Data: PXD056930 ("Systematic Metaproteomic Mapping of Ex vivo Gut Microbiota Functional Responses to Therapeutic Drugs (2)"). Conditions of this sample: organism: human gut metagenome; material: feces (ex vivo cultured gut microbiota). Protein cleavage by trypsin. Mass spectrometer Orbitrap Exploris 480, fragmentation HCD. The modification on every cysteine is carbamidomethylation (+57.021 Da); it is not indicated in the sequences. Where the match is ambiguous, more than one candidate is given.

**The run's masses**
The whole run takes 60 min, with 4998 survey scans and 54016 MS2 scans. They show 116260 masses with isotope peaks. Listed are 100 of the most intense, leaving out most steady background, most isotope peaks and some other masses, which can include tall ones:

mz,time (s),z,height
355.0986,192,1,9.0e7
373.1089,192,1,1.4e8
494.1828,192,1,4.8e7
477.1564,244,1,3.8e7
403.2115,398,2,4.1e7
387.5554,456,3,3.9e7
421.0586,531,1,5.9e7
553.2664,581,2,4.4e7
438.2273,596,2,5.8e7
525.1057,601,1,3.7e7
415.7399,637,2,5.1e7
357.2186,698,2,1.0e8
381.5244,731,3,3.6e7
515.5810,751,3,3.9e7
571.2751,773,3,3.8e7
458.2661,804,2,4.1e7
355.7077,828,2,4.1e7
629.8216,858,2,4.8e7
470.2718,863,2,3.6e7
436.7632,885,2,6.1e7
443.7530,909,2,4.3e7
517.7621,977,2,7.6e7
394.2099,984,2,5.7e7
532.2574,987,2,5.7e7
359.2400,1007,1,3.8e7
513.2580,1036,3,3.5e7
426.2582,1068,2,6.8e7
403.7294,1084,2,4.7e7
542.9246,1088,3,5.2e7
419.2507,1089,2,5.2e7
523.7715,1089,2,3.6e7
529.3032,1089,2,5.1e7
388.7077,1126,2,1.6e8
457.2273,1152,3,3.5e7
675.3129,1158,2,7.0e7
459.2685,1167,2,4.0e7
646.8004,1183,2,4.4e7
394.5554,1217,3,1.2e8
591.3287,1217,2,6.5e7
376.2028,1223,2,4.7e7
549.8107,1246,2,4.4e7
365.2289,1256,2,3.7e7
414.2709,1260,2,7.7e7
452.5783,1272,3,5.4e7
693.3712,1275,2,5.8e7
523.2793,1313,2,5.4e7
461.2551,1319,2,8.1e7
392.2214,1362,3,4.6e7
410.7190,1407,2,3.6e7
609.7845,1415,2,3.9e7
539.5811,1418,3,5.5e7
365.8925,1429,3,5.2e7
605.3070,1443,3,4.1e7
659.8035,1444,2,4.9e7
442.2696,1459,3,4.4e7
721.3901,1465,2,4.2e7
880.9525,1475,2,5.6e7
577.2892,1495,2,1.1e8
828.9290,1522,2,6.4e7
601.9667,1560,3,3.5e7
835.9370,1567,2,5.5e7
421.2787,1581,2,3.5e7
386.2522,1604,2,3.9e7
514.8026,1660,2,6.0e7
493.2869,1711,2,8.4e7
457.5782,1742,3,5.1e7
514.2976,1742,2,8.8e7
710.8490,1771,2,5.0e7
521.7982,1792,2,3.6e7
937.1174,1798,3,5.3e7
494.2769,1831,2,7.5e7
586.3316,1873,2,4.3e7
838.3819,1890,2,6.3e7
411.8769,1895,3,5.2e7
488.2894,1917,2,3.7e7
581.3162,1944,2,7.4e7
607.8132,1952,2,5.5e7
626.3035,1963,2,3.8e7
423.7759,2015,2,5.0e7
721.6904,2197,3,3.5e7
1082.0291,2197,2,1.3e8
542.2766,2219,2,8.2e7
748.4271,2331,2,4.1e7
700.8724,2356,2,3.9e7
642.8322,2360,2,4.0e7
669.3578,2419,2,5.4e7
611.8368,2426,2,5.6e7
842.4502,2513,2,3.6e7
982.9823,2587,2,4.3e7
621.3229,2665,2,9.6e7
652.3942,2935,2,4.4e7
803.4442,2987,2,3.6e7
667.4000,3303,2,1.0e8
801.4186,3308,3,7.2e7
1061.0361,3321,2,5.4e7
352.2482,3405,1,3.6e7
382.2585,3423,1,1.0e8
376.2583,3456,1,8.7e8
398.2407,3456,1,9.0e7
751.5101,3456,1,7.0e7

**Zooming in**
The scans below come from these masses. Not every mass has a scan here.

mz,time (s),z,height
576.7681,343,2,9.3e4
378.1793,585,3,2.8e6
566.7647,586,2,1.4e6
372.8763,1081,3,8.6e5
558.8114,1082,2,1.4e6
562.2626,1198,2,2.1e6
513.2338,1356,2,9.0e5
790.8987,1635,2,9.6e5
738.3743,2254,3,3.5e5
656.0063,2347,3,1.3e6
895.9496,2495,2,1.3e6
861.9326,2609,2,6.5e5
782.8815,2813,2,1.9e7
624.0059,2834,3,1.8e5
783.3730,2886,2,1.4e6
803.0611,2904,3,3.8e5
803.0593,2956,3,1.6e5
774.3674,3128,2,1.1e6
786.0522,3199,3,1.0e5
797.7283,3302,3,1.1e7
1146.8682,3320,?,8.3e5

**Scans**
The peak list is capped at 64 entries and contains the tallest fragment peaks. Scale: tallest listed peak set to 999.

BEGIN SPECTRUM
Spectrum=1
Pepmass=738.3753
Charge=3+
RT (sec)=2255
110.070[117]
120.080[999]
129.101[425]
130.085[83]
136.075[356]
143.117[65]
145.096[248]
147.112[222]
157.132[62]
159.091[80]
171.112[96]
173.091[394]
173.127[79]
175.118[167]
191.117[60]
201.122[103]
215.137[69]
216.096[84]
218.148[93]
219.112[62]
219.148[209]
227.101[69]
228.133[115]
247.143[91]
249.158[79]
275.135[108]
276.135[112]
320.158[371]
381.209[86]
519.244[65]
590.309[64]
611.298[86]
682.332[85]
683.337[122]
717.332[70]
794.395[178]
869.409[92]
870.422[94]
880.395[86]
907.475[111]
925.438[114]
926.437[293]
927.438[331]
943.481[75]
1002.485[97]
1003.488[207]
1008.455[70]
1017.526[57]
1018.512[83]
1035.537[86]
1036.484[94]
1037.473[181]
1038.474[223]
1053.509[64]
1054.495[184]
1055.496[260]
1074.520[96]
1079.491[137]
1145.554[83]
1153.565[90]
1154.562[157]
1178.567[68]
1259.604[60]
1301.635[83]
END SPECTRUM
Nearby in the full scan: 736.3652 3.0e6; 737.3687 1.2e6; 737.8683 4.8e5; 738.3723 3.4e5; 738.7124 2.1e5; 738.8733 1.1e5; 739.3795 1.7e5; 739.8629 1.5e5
Top hit: KTVESDGYQAVQLGFGEVSAK (99%)
Peak assignments:
  120.08 immonium F
  129.10 y1-H2O
  130.09 y1-NH3
  136.08 immonium Y
  147.11 y1
  201.12 y2-NH3
  218.15 y2
  590.31 y6
  717.33 b7
  794.40 y8
  869.41 y17-H2O²⁺
  880.40 b8
  907.48 y9
  1008.46 b9
  1017.53 y10-H2O
  1018.51 y10-NH3
  1035.54 y10
  1079.49 b10
  1178.57 b11

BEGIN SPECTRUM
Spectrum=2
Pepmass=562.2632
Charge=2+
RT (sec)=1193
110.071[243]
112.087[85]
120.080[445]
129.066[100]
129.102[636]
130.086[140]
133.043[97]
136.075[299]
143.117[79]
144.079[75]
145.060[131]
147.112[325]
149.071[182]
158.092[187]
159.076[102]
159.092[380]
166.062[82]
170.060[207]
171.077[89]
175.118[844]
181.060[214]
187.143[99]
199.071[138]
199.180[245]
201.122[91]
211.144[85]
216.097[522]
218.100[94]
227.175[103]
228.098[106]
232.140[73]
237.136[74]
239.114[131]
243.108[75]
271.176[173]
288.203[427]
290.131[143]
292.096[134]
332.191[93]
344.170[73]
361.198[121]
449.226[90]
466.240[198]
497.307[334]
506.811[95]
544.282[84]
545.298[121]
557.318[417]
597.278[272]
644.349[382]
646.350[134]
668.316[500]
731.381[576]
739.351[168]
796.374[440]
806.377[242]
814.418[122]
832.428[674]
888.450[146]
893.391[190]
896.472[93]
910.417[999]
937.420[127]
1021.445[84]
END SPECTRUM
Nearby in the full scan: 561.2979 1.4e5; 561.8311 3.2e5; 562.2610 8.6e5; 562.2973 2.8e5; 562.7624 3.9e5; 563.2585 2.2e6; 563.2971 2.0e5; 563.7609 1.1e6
Top hit: SGM(+15.99)TSSPVWR (99%)
Peak assignments:
  112.09 immonium R-NH3
  145.06 b2
  158.09 y1-NH3
  159.09 immonium W
  175.12 y1
  228.10 b3-CH4SO
  292.10 b3
  344.17 y2-NH3
  361.20 y2
  557.32 y4
  644.35 y5
  731.38 y6
  814.42 y7-H2O
  832.43 y7
Probably co-isolated: SQNGAAMSFGR, 2+, precursor 563.26. Ions: b2 216.10, y2 232.14, y4 466.24, y5 597.28, y6 668.32, y7 739.35, y8 796.37, y9 910.42

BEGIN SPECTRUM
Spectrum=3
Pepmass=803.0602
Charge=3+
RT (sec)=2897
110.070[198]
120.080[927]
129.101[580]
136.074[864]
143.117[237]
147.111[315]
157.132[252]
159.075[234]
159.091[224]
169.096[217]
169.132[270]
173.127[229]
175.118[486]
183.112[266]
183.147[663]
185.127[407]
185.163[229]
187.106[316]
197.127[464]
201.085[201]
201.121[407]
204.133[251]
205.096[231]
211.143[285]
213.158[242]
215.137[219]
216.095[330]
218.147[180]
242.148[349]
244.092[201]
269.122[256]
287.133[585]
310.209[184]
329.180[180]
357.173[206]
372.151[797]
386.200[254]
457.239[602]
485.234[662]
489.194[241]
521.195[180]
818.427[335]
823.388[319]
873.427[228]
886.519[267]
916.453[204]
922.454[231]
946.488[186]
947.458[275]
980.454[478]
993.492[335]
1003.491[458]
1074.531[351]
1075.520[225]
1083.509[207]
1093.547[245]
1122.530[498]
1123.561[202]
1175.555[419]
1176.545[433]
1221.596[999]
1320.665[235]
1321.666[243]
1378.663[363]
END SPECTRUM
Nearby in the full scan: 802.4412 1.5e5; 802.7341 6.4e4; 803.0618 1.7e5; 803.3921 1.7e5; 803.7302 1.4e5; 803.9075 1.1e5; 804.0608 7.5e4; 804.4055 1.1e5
Top hit: GAISANSDAEIGDIISEAM(+15.99)DKVGK (90%)
Peak assignments:
  129.10 y1-H2O
  147.11 y1
  187.11 y2-NH3
  204.13 y2
  242.15 b3
  329.18 b4
  386.20 internal-ISAN
  947.46 y18²⁺
  980.45 y9
  1083.51 y21²⁺
  1093.55 y10
  1175.56 y23²⁺
  1321.67 y12
  1378.66 y13

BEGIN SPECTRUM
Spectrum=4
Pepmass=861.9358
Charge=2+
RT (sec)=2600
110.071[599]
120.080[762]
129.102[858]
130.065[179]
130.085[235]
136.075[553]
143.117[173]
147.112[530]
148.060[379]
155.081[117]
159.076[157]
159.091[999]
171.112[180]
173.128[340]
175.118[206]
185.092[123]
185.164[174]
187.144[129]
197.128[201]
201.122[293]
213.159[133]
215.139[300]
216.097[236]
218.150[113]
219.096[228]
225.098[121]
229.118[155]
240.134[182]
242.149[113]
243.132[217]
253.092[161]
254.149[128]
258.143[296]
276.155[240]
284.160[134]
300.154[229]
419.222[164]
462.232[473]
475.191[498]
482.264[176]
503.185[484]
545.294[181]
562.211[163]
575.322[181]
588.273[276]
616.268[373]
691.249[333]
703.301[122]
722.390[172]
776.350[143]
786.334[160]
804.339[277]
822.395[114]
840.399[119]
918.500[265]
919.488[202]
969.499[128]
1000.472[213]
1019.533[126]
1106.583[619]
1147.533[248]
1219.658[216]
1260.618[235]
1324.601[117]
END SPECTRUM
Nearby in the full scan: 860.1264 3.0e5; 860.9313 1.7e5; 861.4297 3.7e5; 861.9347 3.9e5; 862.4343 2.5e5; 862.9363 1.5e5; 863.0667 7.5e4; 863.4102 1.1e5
Top hit: YSDHISTPVFLWEK at M+1 (90%)
Peak assignments:
  110.07 immonium H
  120.08 immonium F
  129.10 y1-H2O
  130.09 y1-NH3
  136.08 immonium Y
  147.11 y1
  159.09 immonium W
  173.13 internal-IS-CO
  197.13 internal-PV
  201.12 internal-IS
  225.10 internal-DH-CO
  253.09 internal-DH
  258.14 y2-H2O
  276.16 y2
  462.23 y3
  475.19 a4
  503.19 b4
  575.32 y4
  588.27 a5
  616.27 b5
  703.30 b6
  722.39 y5
  776.35 a7
  786.33 b7-H2O
  804.34 b7
  918.50 y7
  1000.47 b9
  1106.58 y9
  1147.53 b10
  1219.66 y10
  1260.62 b11

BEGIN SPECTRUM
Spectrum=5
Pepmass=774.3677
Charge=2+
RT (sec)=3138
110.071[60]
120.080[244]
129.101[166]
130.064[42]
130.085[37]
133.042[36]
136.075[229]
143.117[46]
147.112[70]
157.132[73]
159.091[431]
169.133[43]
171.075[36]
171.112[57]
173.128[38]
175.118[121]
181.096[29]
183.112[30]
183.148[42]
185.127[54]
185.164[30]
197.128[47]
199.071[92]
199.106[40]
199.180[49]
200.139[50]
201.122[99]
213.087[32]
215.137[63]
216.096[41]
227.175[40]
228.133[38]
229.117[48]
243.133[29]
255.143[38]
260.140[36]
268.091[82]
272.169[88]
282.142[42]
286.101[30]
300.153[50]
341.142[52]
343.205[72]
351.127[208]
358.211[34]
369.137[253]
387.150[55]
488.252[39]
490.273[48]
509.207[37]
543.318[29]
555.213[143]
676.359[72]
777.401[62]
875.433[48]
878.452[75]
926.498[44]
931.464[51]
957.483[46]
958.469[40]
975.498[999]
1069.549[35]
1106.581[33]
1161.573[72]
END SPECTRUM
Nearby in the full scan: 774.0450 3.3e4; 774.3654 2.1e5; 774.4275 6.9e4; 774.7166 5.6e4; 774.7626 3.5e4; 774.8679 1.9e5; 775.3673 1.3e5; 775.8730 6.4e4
Top hit: TN(-17.03)STWPTTWFAPR (60%)
Peak assignments:
  120.08 immonium F
  159.09 immonium W
  171.08 a2
  171.11 internal-PT-CO
  175.12 y1
  181.10 internal-PT-H2O
  199.07 b2
  199.11 internal-PT
  255.14 y2-NH3
  268.09 b3-H2O
  272.17 y2
  282.14 internal-PTT-H2O
  286.10 b3
  300.15 internal-PTT
  343.21 y3
  369.14 b4-H2O
  387.15 b4
  488.25 y8²⁺
  490.27 y4
  555.21 b5-H2O
  676.36 y5
  777.40 y6
  878.45 y7
  957.48 y8-H2O
  958.47 y8-NH3
  975.50 y8
  1161.57 y9

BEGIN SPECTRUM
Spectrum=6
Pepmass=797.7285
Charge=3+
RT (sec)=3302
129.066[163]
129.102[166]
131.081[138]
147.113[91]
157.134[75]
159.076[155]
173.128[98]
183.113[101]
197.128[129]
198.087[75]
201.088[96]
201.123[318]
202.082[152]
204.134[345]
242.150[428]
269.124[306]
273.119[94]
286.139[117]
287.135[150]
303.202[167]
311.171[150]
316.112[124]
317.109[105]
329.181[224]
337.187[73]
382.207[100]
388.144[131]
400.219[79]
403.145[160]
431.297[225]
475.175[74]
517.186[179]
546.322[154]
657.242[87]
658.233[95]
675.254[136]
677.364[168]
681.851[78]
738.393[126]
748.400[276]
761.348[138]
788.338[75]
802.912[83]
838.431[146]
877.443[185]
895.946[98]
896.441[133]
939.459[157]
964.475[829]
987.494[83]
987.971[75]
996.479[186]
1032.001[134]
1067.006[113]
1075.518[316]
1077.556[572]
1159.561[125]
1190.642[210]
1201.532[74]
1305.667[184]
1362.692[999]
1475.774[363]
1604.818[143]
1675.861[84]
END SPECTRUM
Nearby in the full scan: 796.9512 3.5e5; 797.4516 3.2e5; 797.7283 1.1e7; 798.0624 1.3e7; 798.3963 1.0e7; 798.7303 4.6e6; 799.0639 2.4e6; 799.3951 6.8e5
Compared with scan 3, this peptide measures about 16.00 Da lighter. The peaks in common include scan 3's b3, b4, y1 and y2. Moved by the same mass, divided by the ion's charge: scan 3's y9 to 964.48, y10 to 1077.56, y12 to 1305.67, y13 to 1362.69, y18²⁺ to 939.46.
Top hit: GAISANSDAEIGDIISEAMDKVGK (99%)
Peak assignments:
  129.07 b2
  129.10 y1-H2O
  131.08 internal-SA-CO
  147.11 y1
  159.08 internal-SA
  173.13 internal-IS-CO
  183.11 internal-IS-H2O
  201.09 internal-AE
  201.12 internal-IS
  202.08 internal-NS
  204.13 y2
  242.15 b3
  273.12 internal-SAN
  286.14 internal-IGD
  303.20 y3
  311.17 b4-H2O
  316.11 internal-DAE
  317.11 internal-NSD
  329.18 b4
  382.21 b5-H2O
  388.14 internal-ANSD
  400.22 b5
  403.15 internal-SDAE
  431.30 y4
  546.32 y5
  677.36 y6
  681.85 y13²⁺
  738.39 y14²⁺
  748.40 y7
  802.91 y15²⁺
  838.43 y16²⁺
  877.44 y8
  895.95 y17²⁺
  896.44 y17²⁺ iso1
  939.46 y18²⁺
  964.48 y9
  987.97 y19-NH3²⁺
  996.48 y19²⁺
  1032.00 y20²⁺
  1067.01 y21-NH3²⁺
  1075.52 y21²⁺
  1077.56 y10
  1190.64 y11
  1201.53 b13
  1305.67 y12
  1362.69 y13
  1475.77 y14
  1604.82 y15
  1675.86 y16

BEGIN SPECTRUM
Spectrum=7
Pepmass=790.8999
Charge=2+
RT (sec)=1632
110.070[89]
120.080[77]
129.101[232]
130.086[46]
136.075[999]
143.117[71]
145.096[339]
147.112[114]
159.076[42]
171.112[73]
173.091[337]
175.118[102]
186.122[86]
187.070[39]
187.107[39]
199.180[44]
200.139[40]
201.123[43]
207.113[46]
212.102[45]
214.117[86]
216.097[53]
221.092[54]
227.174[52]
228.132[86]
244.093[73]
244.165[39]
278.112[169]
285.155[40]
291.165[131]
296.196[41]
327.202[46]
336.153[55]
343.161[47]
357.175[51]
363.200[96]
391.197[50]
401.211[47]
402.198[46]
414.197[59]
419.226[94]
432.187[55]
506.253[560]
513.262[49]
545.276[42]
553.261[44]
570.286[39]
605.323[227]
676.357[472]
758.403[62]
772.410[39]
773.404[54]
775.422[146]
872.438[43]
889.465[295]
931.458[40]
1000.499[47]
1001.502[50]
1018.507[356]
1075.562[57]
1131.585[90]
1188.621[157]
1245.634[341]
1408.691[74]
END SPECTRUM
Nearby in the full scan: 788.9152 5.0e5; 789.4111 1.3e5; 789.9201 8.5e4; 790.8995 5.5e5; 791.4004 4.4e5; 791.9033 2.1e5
Top hit: TAYGGLENVAVSQGSK (99%)
Peak assignments:
  129.10 y1-H2O
  130.09 y1-NH3
  136.08 immonium Y
  143.12 internal-GL-CO
  145.10 a2
  147.11 y1
  171.11 internal-GL
  173.09 b2
  186.12 internal-NV-CO
  187.11 internal-VS
  214.12 internal-NV
  216.10 internal-SQ
  221.09 internal-YG
  228.13 internal-GGL
  244.09 internal-EN
  278.11 internal-YGG
  285.16 internal-NVA
  291.17 y3
  336.15 b3
  343.16 internal-ENV
  357.18 internal-LEN
  391.20 internal-YGGL
  401.21 y4-H2O
  402.20 y4-NH3
  414.20 internal-GLEN
  419.23 y4
  432.19 b5-H2O
  506.25 y5
  545.28 b6-H2O
  605.32 y6
  676.36 y7
  758.40 y8-NH3
  775.42 y8
  872.44 y9-NH3
  889.47 y9
  1000.50 y10-H2O
  1001.50 y10-NH3
  1018.51 y10
  1131.59 y11
  1188.62 y12
  1245.63 y13
  1408.69 y14

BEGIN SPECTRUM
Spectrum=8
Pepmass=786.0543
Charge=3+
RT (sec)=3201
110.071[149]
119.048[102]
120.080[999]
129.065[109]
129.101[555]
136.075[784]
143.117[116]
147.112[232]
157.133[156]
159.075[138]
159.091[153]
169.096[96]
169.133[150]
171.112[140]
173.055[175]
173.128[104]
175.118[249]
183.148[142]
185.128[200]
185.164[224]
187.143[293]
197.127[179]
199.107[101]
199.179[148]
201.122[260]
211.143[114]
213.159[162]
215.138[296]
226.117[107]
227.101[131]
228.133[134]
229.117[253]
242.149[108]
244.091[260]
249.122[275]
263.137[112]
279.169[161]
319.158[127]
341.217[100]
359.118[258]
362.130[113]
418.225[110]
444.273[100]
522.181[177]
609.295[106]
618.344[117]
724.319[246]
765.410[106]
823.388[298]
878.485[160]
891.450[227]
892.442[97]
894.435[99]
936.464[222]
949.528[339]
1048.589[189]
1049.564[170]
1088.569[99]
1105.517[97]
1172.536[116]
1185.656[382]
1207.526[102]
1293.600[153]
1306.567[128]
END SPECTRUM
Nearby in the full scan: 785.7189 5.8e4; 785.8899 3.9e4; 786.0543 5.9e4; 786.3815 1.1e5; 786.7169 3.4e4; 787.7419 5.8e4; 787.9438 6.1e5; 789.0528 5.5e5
Top hit: DQDYVVKDDEVLIVDEFTGR at M+1 (99%)
Peak assignments:
  120.08 immonium F
  136.08 immonium Y
  175.12 y1
  244.09 b2
  359.12 b3
  522.18 b4
  609.30 y5
  724.32 y6
  823.39 y7
  936.46 y8
  1049.56 y9
  1207.53 b10
  1306.57 b11

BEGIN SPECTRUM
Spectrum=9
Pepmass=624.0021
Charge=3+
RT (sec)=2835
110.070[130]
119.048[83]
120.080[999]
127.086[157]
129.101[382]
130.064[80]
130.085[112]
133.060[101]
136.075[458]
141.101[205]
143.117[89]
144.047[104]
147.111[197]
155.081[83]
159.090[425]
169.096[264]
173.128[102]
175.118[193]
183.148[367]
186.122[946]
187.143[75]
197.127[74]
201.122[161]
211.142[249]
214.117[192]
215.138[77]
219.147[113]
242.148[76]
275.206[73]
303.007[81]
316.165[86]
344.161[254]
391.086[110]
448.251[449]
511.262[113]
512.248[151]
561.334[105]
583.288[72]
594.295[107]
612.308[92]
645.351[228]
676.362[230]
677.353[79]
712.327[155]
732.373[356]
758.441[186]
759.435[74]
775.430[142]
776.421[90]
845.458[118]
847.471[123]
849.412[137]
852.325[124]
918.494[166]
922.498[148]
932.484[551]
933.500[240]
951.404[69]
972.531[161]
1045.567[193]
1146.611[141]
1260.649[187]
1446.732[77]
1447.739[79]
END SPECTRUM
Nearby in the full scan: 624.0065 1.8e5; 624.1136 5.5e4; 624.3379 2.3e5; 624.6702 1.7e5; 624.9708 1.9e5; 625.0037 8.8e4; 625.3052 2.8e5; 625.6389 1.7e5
Top hit: NVPLWNTISISGYHIR (99%)
Peak assignments:
  110.07 immonium H
  136.08 immonium Y
  159.09 immonium W
  175.12 y1
  186.12 a2
  214.12 b2
  511.26 internal-PLWN
  612.31 internal-PLWNT
  645.35 y5
  732.37 y6
  845.46 y7
  932.48 y8
  1045.57 y9
  1146.61 y10
  1260.65 y11
  1446.73 y12
  1447.74 y12 iso1

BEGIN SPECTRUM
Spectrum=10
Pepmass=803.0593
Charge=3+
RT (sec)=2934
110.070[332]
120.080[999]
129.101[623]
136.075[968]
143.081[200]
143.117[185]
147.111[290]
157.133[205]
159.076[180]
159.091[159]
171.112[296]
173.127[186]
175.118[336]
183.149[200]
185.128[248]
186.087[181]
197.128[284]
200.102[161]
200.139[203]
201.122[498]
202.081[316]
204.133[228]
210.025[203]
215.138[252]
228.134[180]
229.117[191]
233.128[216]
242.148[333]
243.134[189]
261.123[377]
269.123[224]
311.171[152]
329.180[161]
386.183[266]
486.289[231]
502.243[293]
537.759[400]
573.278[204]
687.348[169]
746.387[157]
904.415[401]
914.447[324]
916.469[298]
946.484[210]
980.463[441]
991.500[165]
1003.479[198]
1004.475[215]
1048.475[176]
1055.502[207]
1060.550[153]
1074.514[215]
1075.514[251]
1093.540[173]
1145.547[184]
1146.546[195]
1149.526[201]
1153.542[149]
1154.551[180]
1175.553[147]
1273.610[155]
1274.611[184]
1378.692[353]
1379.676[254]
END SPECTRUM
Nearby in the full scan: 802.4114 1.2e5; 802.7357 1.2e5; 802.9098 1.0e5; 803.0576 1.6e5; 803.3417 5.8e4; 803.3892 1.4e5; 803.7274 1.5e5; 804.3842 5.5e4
The same precursor as scan 3. Recurring here: that scan's b3, b4, y1, y2, y9, y10, y13 and y23²⁺.
Top hit: GAISANSDAEIGDIISEAM(+15.99)DKVGK (90%)
Peak assignments:
  129.10 y1-H2O
  147.11 y1
  204.13 y2
  242.15 b3
  311.17 b4-H2O
  329.18 b4
  746.39 y14²⁺
  916.47 y9-CH4SO
  980.46 y9
  1004.48 y19²⁺
  1074.51 y21-H2O²⁺
  1093.54 y10
  1175.55 y23²⁺
  1378.69 y13

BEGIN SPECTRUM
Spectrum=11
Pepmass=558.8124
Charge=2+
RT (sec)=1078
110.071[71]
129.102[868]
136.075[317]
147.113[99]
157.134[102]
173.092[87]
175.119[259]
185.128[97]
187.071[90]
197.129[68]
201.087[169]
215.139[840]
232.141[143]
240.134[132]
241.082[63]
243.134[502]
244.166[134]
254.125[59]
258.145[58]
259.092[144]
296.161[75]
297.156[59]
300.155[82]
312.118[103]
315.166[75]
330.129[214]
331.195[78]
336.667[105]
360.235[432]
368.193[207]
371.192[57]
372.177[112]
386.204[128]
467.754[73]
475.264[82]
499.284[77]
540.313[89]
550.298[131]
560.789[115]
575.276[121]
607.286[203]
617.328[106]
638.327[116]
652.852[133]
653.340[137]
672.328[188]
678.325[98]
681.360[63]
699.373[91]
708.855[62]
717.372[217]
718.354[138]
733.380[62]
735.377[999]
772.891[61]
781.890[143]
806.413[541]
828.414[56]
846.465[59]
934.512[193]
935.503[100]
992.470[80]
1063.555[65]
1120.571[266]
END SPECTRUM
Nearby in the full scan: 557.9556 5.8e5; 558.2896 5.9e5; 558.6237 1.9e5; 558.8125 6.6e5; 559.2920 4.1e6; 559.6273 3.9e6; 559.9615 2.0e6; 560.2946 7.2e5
Top hit: NRLESLTQR (90%)
Peak assignments:
  175.12 y1
  254.13 b2-NH3
  550.30 precursor-NH3²⁺
  733.38 y6
  846.47 y7

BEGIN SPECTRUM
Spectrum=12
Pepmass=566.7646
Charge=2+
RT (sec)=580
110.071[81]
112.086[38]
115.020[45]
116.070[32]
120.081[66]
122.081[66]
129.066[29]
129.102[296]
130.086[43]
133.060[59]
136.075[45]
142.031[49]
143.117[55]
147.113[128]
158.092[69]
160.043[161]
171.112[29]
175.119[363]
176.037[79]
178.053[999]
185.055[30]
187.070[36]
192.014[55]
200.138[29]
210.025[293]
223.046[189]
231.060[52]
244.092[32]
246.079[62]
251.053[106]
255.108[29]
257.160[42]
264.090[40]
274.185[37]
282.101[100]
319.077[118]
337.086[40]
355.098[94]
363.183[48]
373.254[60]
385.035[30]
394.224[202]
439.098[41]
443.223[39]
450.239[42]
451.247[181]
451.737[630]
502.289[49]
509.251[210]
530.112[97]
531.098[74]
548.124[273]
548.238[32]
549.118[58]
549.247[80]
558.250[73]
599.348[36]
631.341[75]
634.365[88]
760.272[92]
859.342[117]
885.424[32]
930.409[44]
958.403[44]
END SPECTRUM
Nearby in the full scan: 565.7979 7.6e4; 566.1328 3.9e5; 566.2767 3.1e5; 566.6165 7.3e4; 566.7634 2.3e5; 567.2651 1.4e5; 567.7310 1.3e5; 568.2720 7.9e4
Top hit: DDDREEVVR (99%)
Peak assignments:
  112.09 immonium R-NH3
  158.09 y1-NH3
  175.12 y1
  231.06 b2
  257.16 y2-NH3
  274.19 y2
  373.25 y3
  394.22 y6²⁺
  443.22 y7-NH3²⁺
  451.74 y7²⁺
  509.25 y8²⁺
  558.25 precursor-NH3²⁺
  631.34 y5
  760.27 b6
  859.34 b7
  930.41 a8
  958.40 b8

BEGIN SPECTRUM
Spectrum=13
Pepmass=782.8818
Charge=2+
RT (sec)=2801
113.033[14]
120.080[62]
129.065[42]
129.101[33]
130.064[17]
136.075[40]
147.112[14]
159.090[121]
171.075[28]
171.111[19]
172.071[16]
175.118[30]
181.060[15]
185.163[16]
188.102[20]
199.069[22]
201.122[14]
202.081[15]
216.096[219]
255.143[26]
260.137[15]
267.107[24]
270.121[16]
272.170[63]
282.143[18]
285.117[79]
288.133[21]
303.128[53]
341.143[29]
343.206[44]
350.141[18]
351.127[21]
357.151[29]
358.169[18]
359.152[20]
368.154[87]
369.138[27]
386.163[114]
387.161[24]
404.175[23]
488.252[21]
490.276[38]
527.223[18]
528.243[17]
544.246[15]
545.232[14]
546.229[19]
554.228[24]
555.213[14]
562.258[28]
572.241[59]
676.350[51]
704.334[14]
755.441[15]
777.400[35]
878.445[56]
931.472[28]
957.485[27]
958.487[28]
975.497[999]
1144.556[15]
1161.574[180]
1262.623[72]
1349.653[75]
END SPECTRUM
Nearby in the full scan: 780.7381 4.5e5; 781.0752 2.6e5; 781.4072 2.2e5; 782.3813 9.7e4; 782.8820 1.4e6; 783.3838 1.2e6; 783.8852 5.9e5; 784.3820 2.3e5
Top hit: TNSTWPTTWFAPR (99%)
Peak assignments:
  120.08 immonium F
  159.09 immonium W
  175.12 y1
  188.10 a2
  199.07 b2-NH3
  202.08 internal-NS
  216.10 b2
  255.14 y2-NH3
  260.14 internal-TW-CO
  270.12 internal-TW-H2O
  272.17 y2
  285.12 b3-H2O
  288.13 internal-TW
  303.13 b3
  343.21 y3
  386.16 b4-H2O
  404.18 b4
  488.25 y8²⁺
  490.28 y4
  572.24 b5-H2O
  676.35 y5
  704.33 internal-PTTWFA
  777.40 y6
  878.45 y7
  957.49 y8-H2O
  958.49 y8-H2O iso1
  975.50 y8
  1144.56 y9-NH3
  1161.57 y9
  1262.62 y10
  1349.65 y11

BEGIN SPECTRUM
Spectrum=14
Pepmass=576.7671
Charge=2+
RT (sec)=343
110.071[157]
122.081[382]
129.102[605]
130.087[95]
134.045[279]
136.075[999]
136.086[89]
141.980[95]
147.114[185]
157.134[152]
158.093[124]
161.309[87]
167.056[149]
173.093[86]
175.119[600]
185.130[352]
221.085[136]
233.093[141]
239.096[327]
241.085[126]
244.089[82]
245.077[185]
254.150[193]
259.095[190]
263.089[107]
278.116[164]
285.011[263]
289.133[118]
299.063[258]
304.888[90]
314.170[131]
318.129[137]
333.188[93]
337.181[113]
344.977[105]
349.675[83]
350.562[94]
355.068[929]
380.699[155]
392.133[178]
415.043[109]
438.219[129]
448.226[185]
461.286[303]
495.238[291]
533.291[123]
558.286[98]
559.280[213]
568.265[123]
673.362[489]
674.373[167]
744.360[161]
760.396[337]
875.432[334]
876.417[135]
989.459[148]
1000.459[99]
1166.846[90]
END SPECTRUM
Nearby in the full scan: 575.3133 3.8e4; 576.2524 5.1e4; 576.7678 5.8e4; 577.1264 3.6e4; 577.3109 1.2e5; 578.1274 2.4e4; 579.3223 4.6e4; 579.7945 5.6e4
Top hit: YNDDPSKASR (75%)
Peak assignments:
  136.08 immonium Y
  158.09 y1-NH3
  175.12 y1
  278.12 b2
  333.19 y3
  380.70 y7²⁺
  438.22 y8²⁺
  461.29 y4
  495.24 y9²⁺
  568.27 precursor-NH3²⁺
  760.40 y7
  875.43 y8
  989.46 y9

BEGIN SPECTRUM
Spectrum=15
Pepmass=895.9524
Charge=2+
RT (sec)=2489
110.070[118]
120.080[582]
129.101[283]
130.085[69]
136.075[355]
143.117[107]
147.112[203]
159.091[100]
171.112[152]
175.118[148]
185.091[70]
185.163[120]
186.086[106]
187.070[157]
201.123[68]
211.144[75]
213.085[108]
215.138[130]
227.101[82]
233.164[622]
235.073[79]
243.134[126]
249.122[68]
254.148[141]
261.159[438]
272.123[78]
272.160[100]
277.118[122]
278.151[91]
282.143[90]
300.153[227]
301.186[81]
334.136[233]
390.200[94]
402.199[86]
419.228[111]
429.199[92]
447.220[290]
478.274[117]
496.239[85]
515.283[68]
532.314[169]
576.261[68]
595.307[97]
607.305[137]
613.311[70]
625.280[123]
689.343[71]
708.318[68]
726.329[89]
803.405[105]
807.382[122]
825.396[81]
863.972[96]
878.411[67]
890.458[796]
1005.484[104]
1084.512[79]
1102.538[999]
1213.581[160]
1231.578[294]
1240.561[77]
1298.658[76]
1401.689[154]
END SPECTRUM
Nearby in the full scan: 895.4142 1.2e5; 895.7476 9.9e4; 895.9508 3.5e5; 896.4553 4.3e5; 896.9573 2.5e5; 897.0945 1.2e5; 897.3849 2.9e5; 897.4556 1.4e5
Top hit: LFEGIEPDPSVETVMK (99%)
Peak assignments:
  120.08 immonium F
  129.10 y1-H2O
  130.09 y1-NH3
  143.12 internal-GI-CO
  147.11 y1
  171.11 internal-GI
  185.09 internal-PS
  187.07 internal-EG
  201.12 internal-TV
  213.09 internal-PD
  215.14 internal-IE-CO
  227.10 internal-EP
  233.16 a2
  243.13 internal-IE
  249.12 internal-FE-CO
  261.16 b2
  277.12 internal-FE
  278.15 y2
  282.14 internal-EGI-H2O
  300.15 internal-EGI
  334.14 internal-FEG
  390.20 b3
  419.23 a4
  447.22 b4
  496.24 internal-PDPSV
  607.31 y5
  613.31 internal-PSVETV
  625.28 internal-PDPSVE
  689.34 b6
  890.46 y8
  1005.48 y9
  1102.54 y10
  1231.58 y11
  1401.69 y13

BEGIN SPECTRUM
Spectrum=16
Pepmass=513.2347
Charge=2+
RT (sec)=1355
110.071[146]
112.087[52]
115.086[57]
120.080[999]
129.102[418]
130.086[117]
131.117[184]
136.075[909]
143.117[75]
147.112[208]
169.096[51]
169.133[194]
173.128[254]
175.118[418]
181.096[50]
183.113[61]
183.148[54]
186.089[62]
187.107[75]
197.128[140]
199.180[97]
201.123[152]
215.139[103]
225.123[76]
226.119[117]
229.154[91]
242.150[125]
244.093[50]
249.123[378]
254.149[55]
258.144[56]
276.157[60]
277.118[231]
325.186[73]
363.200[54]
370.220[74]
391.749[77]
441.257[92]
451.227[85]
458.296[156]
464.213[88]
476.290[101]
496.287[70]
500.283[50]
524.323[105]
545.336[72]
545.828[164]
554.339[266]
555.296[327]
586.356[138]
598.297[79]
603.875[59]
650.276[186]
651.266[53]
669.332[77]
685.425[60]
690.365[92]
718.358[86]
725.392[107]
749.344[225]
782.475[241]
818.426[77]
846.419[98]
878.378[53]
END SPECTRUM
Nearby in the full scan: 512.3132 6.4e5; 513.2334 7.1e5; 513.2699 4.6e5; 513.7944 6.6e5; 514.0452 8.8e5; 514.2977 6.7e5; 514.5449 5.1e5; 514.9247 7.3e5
Top hit: FEVGEGMEK (99%)
Peak assignments:
  120.08 immonium F
  129.10 y1-H2O
  130.09 y1-NH3
  147.11 y1
  244.09 internal-GEG
  249.12 a2
  258.14 y2-H2O
  276.16 y2
  277.12 b2
  464.21 y4
  650.28 y6
  749.34 y7
  878.38 y8

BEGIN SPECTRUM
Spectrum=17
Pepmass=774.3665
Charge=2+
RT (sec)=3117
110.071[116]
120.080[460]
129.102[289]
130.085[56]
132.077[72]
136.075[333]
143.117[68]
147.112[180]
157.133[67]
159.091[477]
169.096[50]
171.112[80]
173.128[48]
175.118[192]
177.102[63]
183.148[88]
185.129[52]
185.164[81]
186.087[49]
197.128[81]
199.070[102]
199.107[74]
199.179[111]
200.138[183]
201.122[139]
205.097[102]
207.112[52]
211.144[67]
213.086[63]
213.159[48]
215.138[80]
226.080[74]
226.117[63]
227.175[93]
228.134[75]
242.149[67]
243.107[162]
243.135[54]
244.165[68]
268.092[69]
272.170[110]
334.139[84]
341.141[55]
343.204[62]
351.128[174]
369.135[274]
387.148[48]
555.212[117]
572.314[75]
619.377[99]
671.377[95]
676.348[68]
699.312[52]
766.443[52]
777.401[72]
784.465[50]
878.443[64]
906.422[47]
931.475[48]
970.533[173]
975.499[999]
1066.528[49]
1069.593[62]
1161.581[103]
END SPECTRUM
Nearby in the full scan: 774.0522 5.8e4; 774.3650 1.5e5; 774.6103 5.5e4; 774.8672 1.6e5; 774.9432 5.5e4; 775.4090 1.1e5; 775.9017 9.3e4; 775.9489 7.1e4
Relative to scan 13, the neutral mass is about 17.03 Da lighter. The peaks in common include scan 13's y1, y2, y3, y5, y6, y7, y8 and y9. Shifted by that mass: that scan's b2 to 199.07, b4 to 387.15.
Top hit: TN(-17.03)STWPTTWFAPR (70%)
Peak assignments:
  120.08 immonium F
  159.09 immonium W
  169.10 internal-AP
  171.11 internal-PT-CO
  175.12 y1
  199.07 b2
  199.11 internal-PT
  268.09 b3-H2O
  272.17 y2
  343.20 y3
  369.14 b4-H2O
  387.15 b4
  555.21 b5-H2O
  676.35 y5
  777.40 y6
  878.44 y7
  975.50 y8
  1161.58 y9

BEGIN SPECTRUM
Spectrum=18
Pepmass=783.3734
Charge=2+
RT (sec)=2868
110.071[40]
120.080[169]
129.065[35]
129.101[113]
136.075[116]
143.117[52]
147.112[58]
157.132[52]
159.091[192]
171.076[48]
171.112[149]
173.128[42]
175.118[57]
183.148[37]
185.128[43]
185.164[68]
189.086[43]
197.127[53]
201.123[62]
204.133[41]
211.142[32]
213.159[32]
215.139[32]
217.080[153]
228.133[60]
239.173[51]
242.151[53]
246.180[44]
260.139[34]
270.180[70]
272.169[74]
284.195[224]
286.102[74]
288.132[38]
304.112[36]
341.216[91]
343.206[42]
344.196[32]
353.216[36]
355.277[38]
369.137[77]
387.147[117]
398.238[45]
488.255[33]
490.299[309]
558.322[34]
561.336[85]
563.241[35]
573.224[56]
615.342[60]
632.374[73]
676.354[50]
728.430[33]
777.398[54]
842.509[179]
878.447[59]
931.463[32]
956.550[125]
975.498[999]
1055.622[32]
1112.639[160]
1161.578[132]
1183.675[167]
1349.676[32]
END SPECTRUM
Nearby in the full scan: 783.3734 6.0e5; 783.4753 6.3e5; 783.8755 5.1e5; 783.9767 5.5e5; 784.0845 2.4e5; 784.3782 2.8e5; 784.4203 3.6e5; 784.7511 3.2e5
Relative to scan 13, the neutral mass is about 0.98 Da heavier. The peaks in common include scan 13's y2, y3, y5, y6, y7, y8, y8²⁺ and y9. Shifted by that mass: scan 13's b2 to 217.08, b3 to 304.11.
Top hit: TN(+0.98)STWPTTWFAPR (98%)
Peak assignments:
  120.08 immonium F
  159.09 immonium W
  175.12 y1
  189.09 a2
  217.08 b2
  260.14 internal-TW-CO
  272.17 y2
  286.10 b3-H2O
  288.13 internal-TW
  304.11 b3
  343.21 y3
  387.15 b4-H2O
  488.26 y8²⁺
  573.22 b5-H2O
  676.35 y5
  777.40 y6
  878.45 y7
  975.50 y8
  1161.58 y9

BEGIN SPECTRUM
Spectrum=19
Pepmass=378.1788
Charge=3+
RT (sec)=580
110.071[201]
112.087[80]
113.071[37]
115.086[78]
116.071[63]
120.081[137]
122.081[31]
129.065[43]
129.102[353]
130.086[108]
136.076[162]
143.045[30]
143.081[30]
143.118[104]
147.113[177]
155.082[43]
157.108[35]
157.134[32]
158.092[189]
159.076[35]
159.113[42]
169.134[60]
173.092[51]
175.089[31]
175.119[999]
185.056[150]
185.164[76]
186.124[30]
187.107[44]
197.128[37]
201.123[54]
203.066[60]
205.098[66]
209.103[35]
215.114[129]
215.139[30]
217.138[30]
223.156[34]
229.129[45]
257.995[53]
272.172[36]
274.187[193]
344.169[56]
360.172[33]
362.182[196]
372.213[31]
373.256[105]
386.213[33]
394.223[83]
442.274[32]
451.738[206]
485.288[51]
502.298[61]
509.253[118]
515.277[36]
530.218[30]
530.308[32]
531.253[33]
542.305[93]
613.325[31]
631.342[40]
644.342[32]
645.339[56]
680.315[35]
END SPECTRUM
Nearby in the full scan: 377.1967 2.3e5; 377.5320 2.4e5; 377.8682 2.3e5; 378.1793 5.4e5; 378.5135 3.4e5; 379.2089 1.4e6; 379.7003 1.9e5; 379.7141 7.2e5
The same neutral mass as scan 12, in a different charge state and at about the same time. The peaks in common include that scan's y1, y2, y3, y5, y6²⁺, y7²⁺ and y8²⁺.
Top hit: DDDREEVVR (99%)
Peak assignments:
  112.09 immonium R-NH3
  157.11 y1-H2O
  158.09 y1-NH3
  175.12 y1
  203.07 a2
  274.19 y2
  373.26 y3
  394.22 y6²⁺
  451.74 y7²⁺
  502.30 y4
  509.25 y8²⁺
  530.22 internal-DREE
  613.33 y5-H2O
  631.34 y5

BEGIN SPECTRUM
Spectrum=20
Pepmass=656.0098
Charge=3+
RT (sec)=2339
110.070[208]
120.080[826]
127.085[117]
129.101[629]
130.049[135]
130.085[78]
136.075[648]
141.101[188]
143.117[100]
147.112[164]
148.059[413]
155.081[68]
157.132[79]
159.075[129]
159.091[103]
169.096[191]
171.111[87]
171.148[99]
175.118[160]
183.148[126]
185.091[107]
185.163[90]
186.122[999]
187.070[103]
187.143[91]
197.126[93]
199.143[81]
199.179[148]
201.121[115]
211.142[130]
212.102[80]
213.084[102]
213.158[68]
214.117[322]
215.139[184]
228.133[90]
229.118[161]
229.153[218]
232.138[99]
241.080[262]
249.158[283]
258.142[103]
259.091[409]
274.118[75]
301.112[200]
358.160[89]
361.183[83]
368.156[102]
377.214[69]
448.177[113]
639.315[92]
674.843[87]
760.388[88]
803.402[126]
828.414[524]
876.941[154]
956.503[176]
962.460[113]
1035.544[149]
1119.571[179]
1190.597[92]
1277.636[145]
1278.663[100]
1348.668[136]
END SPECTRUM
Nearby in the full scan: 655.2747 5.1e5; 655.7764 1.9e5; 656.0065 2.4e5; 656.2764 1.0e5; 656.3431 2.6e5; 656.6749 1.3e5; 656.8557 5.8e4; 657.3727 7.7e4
Top hit: NVFSGIASAYKPEQLEGR (90%)
Peak assignments:
  120.08 immonium F
  136.08 immonium Y
  143.12 internal-GI-CO
  159.08 internal-AS
  171.11 internal-GI
  175.12 y1
  186.12 a2
  187.07 internal-EG
  214.12 b2
  229.12 y4-NH3²⁺
  232.14 y2
  258.14 internal-SGI
  361.18 b3
  639.32 y11²⁺
  674.84 y12²⁺
  803.40 b15²⁺
  828.41 y7
  876.94 y16²⁺
  956.50 y8
  1119.57 y9
  1190.60 y10
  1277.64 y11
  1348.67 y12

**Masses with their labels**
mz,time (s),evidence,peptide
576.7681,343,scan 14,YNDDPSKASR (uncertain)
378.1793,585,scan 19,DDDREEVVR
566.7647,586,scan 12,DDDREEVVR
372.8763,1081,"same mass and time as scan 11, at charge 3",NRLESLTQR
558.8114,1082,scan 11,NRLESLTQR
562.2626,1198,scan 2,SGM(+15.99)TSSPVWR
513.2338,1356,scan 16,FEVGEGMEK
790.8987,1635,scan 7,TAYGGLENVAVSQGSK
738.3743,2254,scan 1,KTVESDGYQAVQLGFGEVSAK
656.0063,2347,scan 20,NVFSGIASAYKPEQLEGR
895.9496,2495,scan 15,LFEGIEPDPSVETVMK
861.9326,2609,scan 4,YSDHISTPVFLWEK at M+1
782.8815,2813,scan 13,TNSTWPTTWFAPR
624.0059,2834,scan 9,NVPLWNTISISGYHIR
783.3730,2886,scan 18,TN(+0.98)STWPTTWFAPR
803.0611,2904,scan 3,GAISANSDAEIGDIISEAM(+15.99)DKVGK
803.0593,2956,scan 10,GAISANSDAEIGDIISEAM(+15.99)DKVGK
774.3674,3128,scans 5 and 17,TN(-17.03)STWPTTWFAPR (uncertain)
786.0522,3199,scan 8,DQDYVVKDDEVLIVDEFTGR at M+1
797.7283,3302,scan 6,GAISANSDAEIGDIISEAMDKVGK
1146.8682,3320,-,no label